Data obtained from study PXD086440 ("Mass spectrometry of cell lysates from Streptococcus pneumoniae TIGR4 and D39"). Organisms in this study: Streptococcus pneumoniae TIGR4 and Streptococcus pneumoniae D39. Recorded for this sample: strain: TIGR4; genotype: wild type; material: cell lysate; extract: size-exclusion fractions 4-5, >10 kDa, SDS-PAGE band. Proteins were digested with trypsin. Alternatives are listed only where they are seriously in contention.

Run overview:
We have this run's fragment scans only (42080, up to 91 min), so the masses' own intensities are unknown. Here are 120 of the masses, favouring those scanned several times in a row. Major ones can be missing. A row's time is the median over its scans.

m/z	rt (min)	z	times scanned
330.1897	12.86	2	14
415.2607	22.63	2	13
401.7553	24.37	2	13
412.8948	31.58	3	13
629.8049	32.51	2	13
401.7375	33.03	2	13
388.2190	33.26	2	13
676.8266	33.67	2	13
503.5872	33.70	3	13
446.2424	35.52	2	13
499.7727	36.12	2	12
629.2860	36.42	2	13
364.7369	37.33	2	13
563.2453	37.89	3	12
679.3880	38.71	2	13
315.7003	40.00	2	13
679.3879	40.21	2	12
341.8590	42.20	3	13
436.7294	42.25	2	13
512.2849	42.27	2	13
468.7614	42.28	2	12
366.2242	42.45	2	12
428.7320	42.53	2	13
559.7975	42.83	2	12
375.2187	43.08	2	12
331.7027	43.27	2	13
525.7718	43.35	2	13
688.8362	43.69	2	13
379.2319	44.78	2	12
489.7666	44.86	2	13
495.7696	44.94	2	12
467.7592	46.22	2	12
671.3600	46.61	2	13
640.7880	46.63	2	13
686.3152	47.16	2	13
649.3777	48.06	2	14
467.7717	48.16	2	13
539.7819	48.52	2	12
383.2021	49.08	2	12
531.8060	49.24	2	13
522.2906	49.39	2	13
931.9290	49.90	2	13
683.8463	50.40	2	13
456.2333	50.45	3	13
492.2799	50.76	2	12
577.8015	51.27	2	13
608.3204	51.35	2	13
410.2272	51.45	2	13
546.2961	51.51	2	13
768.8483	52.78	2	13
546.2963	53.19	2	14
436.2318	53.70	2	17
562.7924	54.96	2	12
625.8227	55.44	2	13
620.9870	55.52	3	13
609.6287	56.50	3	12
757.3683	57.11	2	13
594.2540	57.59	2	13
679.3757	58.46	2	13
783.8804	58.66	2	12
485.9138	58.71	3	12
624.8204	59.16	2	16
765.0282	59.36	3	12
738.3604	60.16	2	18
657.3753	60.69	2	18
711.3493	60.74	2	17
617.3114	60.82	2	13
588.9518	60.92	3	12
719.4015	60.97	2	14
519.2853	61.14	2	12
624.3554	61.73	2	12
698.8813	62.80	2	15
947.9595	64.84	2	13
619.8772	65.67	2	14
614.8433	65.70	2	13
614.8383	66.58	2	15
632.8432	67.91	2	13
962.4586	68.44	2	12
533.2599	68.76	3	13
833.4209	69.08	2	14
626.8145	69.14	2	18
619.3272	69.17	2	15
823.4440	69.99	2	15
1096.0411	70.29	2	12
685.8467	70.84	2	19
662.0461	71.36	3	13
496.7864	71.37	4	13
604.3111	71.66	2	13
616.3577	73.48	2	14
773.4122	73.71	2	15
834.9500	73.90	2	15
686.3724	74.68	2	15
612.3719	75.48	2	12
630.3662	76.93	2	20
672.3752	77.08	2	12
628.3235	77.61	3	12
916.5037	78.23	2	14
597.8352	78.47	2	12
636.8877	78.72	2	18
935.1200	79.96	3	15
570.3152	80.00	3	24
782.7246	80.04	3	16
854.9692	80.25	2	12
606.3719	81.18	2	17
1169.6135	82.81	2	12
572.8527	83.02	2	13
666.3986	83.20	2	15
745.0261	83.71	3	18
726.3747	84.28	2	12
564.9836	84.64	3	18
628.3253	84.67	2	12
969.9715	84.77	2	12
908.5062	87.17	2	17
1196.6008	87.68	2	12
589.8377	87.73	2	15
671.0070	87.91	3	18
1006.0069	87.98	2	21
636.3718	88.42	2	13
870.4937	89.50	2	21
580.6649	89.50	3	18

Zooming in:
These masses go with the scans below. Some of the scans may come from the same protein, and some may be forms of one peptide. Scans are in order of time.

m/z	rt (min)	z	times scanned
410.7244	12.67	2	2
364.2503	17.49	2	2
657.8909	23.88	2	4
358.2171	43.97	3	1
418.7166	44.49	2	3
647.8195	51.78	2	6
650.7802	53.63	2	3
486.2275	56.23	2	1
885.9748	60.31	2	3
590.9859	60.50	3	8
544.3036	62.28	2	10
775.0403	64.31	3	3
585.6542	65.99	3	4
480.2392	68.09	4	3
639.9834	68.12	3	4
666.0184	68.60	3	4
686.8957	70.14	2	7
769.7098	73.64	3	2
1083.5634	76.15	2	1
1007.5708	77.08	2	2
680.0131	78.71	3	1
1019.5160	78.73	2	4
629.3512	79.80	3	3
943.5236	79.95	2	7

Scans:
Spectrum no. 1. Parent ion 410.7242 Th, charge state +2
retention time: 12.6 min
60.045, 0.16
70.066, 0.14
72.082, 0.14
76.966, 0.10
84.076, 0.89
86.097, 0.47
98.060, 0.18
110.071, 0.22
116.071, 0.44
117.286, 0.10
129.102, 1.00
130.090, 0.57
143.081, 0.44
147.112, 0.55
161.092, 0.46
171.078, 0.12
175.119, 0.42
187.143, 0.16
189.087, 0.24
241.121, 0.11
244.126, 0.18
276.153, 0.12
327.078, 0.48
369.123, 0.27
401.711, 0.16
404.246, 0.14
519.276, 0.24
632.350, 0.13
Ranking:
* STIDKEK: 99%
Peaks accounted for: 147.112: y1 +K, 276.153: y2 +E, 404.246: y3 +K, 519.276: y4 +D, 632.350: y5 +I, 189.087: b2 +ST, 129.102: y1-H2O, 171.078: b2-H2O, 60.045: a1, 161.092: a2, 401.711: precursor-H2O++, 86.097: imm(L/I)

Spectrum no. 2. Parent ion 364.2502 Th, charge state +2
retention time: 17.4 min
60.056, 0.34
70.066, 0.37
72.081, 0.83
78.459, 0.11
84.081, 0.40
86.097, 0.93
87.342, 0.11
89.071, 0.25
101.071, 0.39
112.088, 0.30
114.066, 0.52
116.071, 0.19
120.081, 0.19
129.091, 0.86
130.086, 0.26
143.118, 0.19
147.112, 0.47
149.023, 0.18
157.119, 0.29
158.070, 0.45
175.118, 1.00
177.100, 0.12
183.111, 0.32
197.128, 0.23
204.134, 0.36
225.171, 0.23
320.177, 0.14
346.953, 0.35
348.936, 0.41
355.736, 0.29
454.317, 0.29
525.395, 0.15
Ranking: no reliable match

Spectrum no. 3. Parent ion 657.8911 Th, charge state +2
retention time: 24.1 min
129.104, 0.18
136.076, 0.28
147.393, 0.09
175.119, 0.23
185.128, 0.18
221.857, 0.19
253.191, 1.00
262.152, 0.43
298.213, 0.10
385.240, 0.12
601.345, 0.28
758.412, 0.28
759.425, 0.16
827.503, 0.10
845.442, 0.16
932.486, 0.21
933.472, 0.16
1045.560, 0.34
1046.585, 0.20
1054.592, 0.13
Ranking: no confident match

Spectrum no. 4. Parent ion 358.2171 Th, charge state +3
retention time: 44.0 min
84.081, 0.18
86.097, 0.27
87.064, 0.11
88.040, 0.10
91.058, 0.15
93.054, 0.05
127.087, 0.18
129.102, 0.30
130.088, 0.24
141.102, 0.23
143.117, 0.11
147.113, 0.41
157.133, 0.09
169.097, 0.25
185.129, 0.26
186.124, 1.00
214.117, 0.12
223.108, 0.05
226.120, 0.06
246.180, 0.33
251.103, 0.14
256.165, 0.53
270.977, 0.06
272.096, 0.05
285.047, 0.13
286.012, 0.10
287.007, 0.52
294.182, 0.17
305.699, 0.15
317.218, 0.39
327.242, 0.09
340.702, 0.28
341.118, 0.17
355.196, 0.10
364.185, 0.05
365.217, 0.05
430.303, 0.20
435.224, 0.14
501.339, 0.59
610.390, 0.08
Ranking:
* KAVSEQLGIK: 75%
Peaks accounted for: 147.113: y1 +K, 317.218: y3 +GI, 430.303: y4 +L, 129.102: y1-H2O, 130.088: y1-NH3, 141.102: b3-H2O++, 84.081: imm(K-NH3), 86.097: imm(L/I)

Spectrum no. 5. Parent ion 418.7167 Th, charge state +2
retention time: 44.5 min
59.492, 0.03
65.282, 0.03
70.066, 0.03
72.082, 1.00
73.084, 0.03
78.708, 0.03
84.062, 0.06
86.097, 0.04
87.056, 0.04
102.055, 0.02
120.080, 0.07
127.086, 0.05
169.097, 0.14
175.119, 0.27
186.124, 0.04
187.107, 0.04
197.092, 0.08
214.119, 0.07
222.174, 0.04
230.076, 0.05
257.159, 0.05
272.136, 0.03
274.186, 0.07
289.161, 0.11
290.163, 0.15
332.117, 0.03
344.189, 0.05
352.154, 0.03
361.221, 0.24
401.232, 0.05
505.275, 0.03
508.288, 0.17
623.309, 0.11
Ranking:
* VNDFSVR: 99%
Peaks accounted for: 175.119: y1 +R, 274.186: y2 +V, 361.221: y3 +S, 508.288: y4 +F, 623.309: y5 +D, 214.119: b2 +VN, 257.159: y2-NH3, 344.189: y3-NH3, 197.092: b2-NH3, 186.124: a2, 169.097: int. SV-H2O, 187.107: int. SV, 230.076: int. ND, 72.082: imm(V), 87.056: imm(N), 120.080: imm(F), 73.084: imm(V) M+1

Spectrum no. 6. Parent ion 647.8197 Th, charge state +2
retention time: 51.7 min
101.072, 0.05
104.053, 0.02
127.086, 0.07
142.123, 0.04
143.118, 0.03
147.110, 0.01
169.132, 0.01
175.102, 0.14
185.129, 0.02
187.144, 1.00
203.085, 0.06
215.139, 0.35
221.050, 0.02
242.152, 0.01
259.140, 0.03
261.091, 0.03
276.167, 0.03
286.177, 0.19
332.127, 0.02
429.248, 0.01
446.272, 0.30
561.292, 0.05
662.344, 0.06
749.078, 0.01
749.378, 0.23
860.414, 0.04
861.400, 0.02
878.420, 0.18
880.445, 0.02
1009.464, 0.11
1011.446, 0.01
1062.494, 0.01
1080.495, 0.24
Ranking:
* TIAMESTDGLTR: 99%
Peaks accounted for: 276.167: y2 +TR, 446.272: y4 +GL, 662.344: y6 +TD, 749.378: y7 +S, 878.420: y8 +E, 1009.464: y9 +M, 1080.495: y10 +A, 215.139: b2 +TI, 286.177: b3 +A, 259.140: y2-NH3, 429.248: y4-NH3, 860.414: y8-H2O, 861.400: y8-NH3, 1062.494: y10-H2O, 187.144: a2, 185.129: int. IA, 203.085: int. AM, 261.091: int. ME, 332.127: int. AME, 104.053: imm(M)

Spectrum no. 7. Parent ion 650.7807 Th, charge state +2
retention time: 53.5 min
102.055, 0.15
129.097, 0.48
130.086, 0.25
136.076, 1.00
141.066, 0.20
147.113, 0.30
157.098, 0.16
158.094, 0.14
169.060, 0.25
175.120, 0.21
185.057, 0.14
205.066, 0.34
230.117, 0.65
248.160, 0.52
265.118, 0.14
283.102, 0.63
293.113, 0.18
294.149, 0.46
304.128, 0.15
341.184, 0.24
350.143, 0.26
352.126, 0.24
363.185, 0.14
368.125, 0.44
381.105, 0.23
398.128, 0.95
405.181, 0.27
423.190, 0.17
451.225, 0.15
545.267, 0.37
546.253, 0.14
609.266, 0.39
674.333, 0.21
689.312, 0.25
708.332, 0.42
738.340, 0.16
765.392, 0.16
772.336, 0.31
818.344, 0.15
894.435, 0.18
Ranking:
* EGNDLYWEM(+15.99)K: 99%
Peaks accounted for: 147.113: y1 +K, 294.149: y2 +M(+15.99), 423.190: y3 +E, 609.266: y4 +W, 772.336: y5 +Y, 130.086: y1-NH3, 405.181: y3-H2O, 708.332: y5-CH4SO, 169.060: b2-H2O, 283.102: b3-H2O, 398.128: b4-H2O, 102.055: a1, 136.076: imm(Y)

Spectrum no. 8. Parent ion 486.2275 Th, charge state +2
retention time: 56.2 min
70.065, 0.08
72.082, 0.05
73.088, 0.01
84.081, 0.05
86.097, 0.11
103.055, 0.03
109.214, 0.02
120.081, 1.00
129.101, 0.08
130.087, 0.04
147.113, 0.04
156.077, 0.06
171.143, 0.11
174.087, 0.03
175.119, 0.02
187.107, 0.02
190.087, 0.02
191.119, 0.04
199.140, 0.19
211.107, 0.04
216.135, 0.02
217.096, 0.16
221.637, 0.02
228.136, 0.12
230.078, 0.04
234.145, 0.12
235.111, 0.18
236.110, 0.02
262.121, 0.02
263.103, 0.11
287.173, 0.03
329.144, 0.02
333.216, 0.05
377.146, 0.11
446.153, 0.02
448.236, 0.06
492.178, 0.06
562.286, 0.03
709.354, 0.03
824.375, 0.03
Ranking:
* FDFNDVSK: 99%
Peaks accounted for: 147.113: y1 +K, 234.145: y2 +S, 333.216: y3 +V, 448.236: y4 +D, 562.286: y5 +N, 709.354: y6 +F, 824.375: y7 +D, 263.103: b2 +FD, 129.101: y1-H2O, 130.087: y1-NH3, 216.135: y2-H2O, 235.111: a2, 187.107: int. VS, 230.078: int. ND, 262.121: int. FN, 329.144: int. NDV, 377.146: int. DFN, 72.082: imm(V), 84.081: imm(K-NH3), 120.081: imm(F)

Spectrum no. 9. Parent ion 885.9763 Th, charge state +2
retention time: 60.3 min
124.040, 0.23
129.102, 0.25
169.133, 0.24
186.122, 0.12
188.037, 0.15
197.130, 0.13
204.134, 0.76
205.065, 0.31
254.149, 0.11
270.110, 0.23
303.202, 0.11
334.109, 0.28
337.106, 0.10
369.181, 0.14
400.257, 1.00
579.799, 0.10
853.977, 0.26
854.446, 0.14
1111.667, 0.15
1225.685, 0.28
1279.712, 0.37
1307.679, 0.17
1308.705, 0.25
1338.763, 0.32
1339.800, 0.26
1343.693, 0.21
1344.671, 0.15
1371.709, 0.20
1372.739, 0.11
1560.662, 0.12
Ranking:
* GM(+15.99)EVLDTGRPISVPVGK: 90%
Peaks accounted for: 204.134: y2 +GK, 303.202: y3 +V, 400.257: y4 +P, 1225.685: y12, 1338.763: y13 +L, 205.065: b2 +GM(+15.99), 334.109: b3 +E, 1371.709: b13, 129.102: y1-H2O, 186.122: y2-H2O, 270.110: b3-CH4SO, 1343.693: a13, 853.977: precursor-CH4SO++, 169.133: int. VP-CO, 197.130: int. VP, 254.149: int. PVG

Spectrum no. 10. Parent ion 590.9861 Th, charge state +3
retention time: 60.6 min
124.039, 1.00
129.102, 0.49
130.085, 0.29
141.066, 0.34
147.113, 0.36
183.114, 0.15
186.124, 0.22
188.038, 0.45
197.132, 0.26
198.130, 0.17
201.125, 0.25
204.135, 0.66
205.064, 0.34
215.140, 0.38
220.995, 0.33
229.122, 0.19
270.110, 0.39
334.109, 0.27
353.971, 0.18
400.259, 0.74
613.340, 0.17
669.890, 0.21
Same neutral mass as scan 9, in a different charge state and at about the same time. The peaks in common include scan 9's b2, b3, y2 and y4.
Ranking:
* GM(+15.99)EVLDTGRPISVPVGK: 90%
Peaks accounted for: 147.113: y1 +K, 204.135: y2 +G, 400.259: y4 +PV, 613.340: y12++, 669.890: y13++ +L, 205.064: b2 +GM(+15.99), 334.109: b3 +E, 129.102: y1-H2O, 130.085: y1-NH3, 186.124: y2-H2O, 141.066: b2-CH4SO, 270.110: b3-CH4SO

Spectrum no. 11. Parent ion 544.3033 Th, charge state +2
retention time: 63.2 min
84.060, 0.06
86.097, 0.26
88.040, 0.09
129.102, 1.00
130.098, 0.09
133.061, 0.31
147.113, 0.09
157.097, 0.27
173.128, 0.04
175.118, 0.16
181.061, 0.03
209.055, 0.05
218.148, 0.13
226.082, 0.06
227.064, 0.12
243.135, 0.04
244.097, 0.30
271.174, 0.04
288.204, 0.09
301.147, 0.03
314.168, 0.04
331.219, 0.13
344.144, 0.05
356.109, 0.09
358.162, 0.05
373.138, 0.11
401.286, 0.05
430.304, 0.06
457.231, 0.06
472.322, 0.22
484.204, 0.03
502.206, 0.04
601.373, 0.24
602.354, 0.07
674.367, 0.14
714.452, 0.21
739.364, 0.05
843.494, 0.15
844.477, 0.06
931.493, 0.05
Ranking:
* GVGSIEDVIAK: 99%
Peaks accounted for: 147.113: y1 +K, 218.148: y2 +A, 430.304: y4 +VI, 674.367: y6 +ED, 931.493: y9 +GSI, 157.097: b2 +GV, 301.147: b4 +GS, 739.364: b8-H2O, 129.102: a2, 344.144: int. EDV, 86.097: imm(L/I), 88.040: imm(D)

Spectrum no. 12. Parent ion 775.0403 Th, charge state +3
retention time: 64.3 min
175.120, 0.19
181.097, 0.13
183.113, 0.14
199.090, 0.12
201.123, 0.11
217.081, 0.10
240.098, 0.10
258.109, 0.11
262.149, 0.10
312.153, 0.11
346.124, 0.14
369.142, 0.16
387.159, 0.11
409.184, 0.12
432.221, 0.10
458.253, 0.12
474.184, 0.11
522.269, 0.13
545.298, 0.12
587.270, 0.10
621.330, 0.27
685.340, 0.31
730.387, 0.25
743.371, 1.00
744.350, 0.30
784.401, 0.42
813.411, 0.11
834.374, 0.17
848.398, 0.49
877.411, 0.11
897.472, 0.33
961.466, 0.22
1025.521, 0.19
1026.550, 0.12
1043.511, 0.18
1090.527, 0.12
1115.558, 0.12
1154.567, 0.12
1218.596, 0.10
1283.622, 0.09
Ranking:
* MPSAVGYQPTLATEM(+15.99)GQLQER: 90%
Peaks accounted for: 175.120: y1 +R, 432.221: y3 +QE, 545.298: y4 +L, 730.387: y6 +GQ, 877.411: y7 +M(+15.99), 834.374: b8, 1043.511: y9-CH4SO

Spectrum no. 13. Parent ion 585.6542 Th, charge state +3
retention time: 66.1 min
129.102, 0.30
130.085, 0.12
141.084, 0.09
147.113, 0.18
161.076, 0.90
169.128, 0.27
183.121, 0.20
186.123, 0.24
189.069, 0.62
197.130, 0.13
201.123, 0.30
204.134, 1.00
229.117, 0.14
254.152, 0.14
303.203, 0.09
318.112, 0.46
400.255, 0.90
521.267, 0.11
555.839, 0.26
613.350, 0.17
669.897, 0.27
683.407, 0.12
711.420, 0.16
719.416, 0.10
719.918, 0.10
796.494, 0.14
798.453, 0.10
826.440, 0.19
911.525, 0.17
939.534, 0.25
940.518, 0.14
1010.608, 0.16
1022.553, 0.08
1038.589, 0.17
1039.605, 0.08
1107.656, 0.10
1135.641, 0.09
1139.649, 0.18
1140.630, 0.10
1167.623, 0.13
Against scan 10, the neutral mass is about 16.00 Da lighter. Recurring here: that scan's y1, y2, y4, y12++ and y13++. Shifted by that mass: scan 10's b2 to 189.069, b3 to 318.112.
Ranking:
* GMEVLDTGRPISVPVGK: 99%
Peaks accounted for: 147.113: y1 +K, 204.134: y2 +G, 303.203: y3 +V, 400.255: y4 +P, 796.494: y8, 555.839: y11++ +TGR, 613.350: y12++ +D, 669.897: y13++ +L, 719.416: y14++ +V, 189.069: b2 +GM, 318.112: b3 +E, 129.102: y1-H2O, 130.085: y1-NH3, 186.123: y2-H2O, 161.076: a2, 197.130: int. VP, 201.123: int. IS, 229.117: int. EV, 254.152: int. PVG, 719.918: y14++ M+1

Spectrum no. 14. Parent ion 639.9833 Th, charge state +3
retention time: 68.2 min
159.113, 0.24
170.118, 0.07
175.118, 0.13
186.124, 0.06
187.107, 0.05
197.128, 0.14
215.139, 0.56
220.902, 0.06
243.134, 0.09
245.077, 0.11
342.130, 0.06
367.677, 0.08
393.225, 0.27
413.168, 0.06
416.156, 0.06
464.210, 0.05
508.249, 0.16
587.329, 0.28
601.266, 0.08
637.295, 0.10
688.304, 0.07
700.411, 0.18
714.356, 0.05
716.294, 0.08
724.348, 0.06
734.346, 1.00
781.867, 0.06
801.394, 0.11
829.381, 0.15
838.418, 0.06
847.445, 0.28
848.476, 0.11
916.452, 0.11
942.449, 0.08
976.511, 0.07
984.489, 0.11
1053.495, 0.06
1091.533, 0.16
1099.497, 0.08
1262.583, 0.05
Ranking:
* EILDGKYDHLPEDAFR: 99%
Peaks accounted for: 175.118: y1 +R, 393.225: y3 +AF, 508.249: y4 +D, 637.295: y5 +E, 734.346: y6 +P, 367.677: y6++, 984.489: y8 +HL, 1262.583: y10 +YD, 724.348: y12++ +GK, 781.867: y13++ +D, 243.134: b2 +EI, 916.452: b8-H2O, 1053.495: b9-H2O, 215.139: a2, 186.124: int. GK, 245.077: int. ED, 342.130: int. PED, 413.168: int. PEDA, 416.156: int. YDH

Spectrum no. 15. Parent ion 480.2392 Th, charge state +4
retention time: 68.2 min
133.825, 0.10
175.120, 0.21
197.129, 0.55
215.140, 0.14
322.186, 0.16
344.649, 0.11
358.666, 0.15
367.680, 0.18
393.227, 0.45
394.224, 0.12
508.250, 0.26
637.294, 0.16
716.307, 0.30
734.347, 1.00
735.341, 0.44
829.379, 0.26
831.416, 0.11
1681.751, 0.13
The same neutral mass as scan 14, in a different charge state and at about the same time. Shared peaks include that scan's y1, y3, y4, y5, y6 and y6++.
Ranking:
* EILDGKYDHLPEDAFR: 90%
Peaks accounted for: 175.120: y1 +R, 322.186: y2 +F, 393.227: y3 +A, 508.250: y4 +D, 637.294: y5 +E, 734.347: y6 +P, 367.680: y6++, 358.666: y6-H2O++, 215.140: a2

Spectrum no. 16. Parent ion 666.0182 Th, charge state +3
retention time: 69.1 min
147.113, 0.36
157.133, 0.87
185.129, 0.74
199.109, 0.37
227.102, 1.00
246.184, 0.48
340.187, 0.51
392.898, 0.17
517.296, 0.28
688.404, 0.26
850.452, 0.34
Ranking:
* ALAPEIVGEEHYAVAAEVK: 90%
Peaks accounted for: 147.113: y1 +K, 246.184: y2 +V, 517.296: y5 +AAE, 850.452: y8 +YAV, 185.129: b2 +AL, 157.133: a2, 199.109: int. PE-CO, 227.102: int. PE, 340.187: int. PEI

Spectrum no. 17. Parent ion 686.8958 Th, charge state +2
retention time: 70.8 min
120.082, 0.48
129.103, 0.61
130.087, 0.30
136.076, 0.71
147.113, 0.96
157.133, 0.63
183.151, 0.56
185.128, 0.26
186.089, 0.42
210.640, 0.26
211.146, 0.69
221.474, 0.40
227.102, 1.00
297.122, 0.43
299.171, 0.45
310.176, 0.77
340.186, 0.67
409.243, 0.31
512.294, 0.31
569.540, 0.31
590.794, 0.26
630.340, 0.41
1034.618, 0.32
Ranking:
* LPEINNALVVYK: 90%
Peaks accounted for: 147.113: y1 +K, 310.176: y2 +Y, 409.243: y3 +V, 211.146: b2 +LP, 340.186: b3 +E, 129.103: y1-H2O, 130.087: y1-NH3, 183.151: a2, 157.133: int. AL-CO, 185.128: int. AL, 186.089: int. NA, 227.102: int. PE, 299.171: int. NAL, 136.076: imm(Y)

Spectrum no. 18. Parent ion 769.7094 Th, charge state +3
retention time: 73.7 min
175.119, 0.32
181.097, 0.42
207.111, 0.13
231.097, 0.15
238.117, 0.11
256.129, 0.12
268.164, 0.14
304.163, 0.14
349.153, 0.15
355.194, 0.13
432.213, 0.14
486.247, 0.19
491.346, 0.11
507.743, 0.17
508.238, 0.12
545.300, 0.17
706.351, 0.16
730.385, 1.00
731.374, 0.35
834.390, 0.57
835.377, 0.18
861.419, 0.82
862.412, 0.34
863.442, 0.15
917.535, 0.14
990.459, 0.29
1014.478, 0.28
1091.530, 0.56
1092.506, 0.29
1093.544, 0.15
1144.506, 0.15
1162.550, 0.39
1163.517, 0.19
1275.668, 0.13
Against scan 12, this peptide measures about 15.99 Da lighter. The peaks in common include that scan's b8, y1, y3, y4 and y6. Shifted by that mass: scan 12's y7 to 861.419.
Ranking:
* MPSAVGYQPTLATEMGQLQER: 99%
Peaks accounted for: 175.119: y1 +R, 304.163: y2 +E, 432.213: y3 +Q, 545.300: y4 +L, 730.385: y6 +GQ, 861.419: y7 +M, 990.459: y8 +E, 1091.530: y9 +T, 1162.550: y10 +A, 486.247: b5, 834.390: b8 +GYQ, 1014.478: b10-H2O, 231.097: int. TE, 238.117: int. PSA-H2O, 256.129: int. PSA, 349.153: int. GYQ

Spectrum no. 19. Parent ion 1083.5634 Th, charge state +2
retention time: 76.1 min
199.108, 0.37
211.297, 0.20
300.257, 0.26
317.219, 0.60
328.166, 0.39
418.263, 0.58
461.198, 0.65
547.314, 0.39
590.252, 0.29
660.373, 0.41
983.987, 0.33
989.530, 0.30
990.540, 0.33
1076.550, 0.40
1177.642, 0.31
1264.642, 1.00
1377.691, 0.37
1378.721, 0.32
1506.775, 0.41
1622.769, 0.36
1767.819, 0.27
Ranking:
* KAPTFDELSTSSEILETGIK: 90%
Peaks accounted for: 317.219: y3 +GIK, 418.263: y4 +T, 547.314: y5 +E, 989.530: y9, 1177.642: y11 +TS, 1264.642: y12 +S, 1506.775: y14 +EL, 983.987: y18++, 199.108: int. PT, 461.198: int. PTFD, 990.540: y9 M+1

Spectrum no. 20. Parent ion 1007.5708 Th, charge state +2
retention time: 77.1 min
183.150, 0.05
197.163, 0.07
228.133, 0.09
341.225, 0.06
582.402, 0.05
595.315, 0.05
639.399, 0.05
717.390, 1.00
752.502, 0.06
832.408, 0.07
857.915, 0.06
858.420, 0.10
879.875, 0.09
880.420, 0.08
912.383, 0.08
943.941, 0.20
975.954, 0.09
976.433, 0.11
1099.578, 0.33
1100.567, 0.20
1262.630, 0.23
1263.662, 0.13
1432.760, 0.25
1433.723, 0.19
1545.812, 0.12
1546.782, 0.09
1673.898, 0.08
Ranking:
* KLVQLGIYPAVDPLASSSR: 90%
Peaks accounted for: 717.390: y7, 832.408: y8 +D, 1099.578: y11 +PAV, 1262.630: y12 +Y, 1432.760: y14 +GI, 1545.812: y15 +L, 1673.898: y16 +Q, 582.402: b5, 752.502: b7 +GI, 228.133: int. VQ

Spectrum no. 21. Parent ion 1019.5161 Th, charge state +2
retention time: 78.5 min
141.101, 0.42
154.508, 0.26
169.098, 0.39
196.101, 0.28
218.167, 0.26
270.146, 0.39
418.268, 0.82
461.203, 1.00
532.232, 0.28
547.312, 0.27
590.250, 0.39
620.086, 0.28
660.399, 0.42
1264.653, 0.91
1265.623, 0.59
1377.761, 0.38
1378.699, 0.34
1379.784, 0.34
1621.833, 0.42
Against scan 19, the neutral mass is about 128.09 Da lighter. Recurring here: scan 19's y4, y5 and y12.
Ranking:
* APTFDELSTSSEILETGIK: 99%
Peaks accounted for: 418.268: y4, 547.312: y5 +E, 660.399: y6 +L, 1264.653: y12, 1377.761: y13 +L, 1621.833: y15 +DE, 169.098: b2 +AP, 270.146: b3 +T, 532.232: b5 +FD, 141.101: a2, 461.203: int. PTFD, 590.250: int. PTFDE

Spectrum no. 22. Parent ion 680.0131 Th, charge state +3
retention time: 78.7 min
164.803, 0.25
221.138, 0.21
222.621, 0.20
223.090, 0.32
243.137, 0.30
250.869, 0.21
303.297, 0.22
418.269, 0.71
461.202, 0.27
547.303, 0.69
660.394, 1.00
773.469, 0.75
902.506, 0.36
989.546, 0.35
The same neutral mass as scan 21, in a different charge state and at about the same time. Recurring here: that scan's y4, y5 and y6.
Ranking:
* APTFDELSTSSEILETGIK: 90%
Peaks accounted for: 418.269: y4, 547.303: y5 +E, 660.394: y6 +L, 773.469: y7 +I, 902.506: y8 +E, 989.546: y9 +S, 461.202: int. PTFD

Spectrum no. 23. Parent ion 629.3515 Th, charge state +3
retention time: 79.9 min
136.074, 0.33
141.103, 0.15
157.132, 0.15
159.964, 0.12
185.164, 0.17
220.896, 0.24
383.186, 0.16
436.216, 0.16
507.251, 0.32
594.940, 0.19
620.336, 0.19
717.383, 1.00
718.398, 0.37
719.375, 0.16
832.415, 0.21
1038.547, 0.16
Ranking:
* LVQLGIYPAVDPLASSSR: 90%
Peaks accounted for: 436.216: y4, 507.251: y5 +A, 620.336: y6 +L, 717.383: y7 +P, 832.415: y8 +D, 185.164: a2, 136.074: imm(Y)

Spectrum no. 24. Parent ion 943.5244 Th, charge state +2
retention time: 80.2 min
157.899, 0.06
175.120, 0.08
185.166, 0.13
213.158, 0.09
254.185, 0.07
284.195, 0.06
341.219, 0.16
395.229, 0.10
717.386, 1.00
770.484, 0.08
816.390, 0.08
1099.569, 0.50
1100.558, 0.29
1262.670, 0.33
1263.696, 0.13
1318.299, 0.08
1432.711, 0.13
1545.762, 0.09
Ranking:
* LVQLGIYPAVDPLASSSR: 90%
Peaks accounted for: 175.120: y1 +R, 717.386: y7, 1099.569: y11, 213.158: b2 +LV, 341.219: b3 +Q, 185.166: a2, 284.195: int. LGI

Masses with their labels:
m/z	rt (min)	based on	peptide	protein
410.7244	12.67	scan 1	STIDKEK	amiD
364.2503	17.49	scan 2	unassigned	-
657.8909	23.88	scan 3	unassigned	-
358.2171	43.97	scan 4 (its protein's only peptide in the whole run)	KAVSEQLGIK (uncertain)	Transcriptional regulator (A0A0T8BED4), if the peptide is right (rests on one peptide)
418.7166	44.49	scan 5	VNDFSVR	amiD
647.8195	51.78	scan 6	TIAMESTDGLTR	atpD
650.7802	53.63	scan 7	EGNDLYWEM(+15.99)K	atpD
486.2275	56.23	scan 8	FDFNDVSK	amiD
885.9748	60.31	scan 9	GM(+15.99)EVLDTGRPISVPVGK	atpD
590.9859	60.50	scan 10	GM(+15.99)EVLDTGRPISVPVGK	atpD
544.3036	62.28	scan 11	GVGSIEDVIAK	atpD
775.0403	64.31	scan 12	MPSAVGYQPTLATEM(+15.99)GQLQER	atpD
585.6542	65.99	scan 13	GMEVLDTGRPISVPVGK	atpD
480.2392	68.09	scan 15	EILDGKYDHLPEDAFR	atpD
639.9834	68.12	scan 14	EILDGKYDHLPEDAFR	atpD
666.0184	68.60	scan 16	ALAPEIVGEEHYAVAAEVK	atpD
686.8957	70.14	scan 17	LPEINNALVVYK	atpD
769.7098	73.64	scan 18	MPSAVGYQPTLATEMGQLQER	atpD
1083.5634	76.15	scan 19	KAPTFDELSTSSEILETGIK	atpD
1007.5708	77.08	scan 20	KLVQLGIYPAVDPLASSSR	atpD
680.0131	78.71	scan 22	APTFDELSTSSEILETGIK	atpD
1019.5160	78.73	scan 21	APTFDELSTSSEILETGIK	atpD
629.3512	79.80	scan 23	LVQLGIYPAVDPLASSSR	atpD
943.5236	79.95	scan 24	LVQLGIYPAVDPLASSSR	atpD

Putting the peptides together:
- Scans 1, 5 and 8: 3 peptides of Oligopeptide transport system permease protein AmiD (amiD, P0A4M9). These scans cover residues 2-8 and 66-80 of its 308 residues.
- Scans 6, 7, 9, 10, 11, 12, 13, 14, 15, 16, 17, 18, 19, 20, 21, 22, 23 and 24: 12 peptides of ATP synthase subunit beta (atpD, Q04HT9). These scans cover residues 24-35, 58-86, 118-137, 191-200, 268-288, 331-368 and 436-462 of its 468 residues.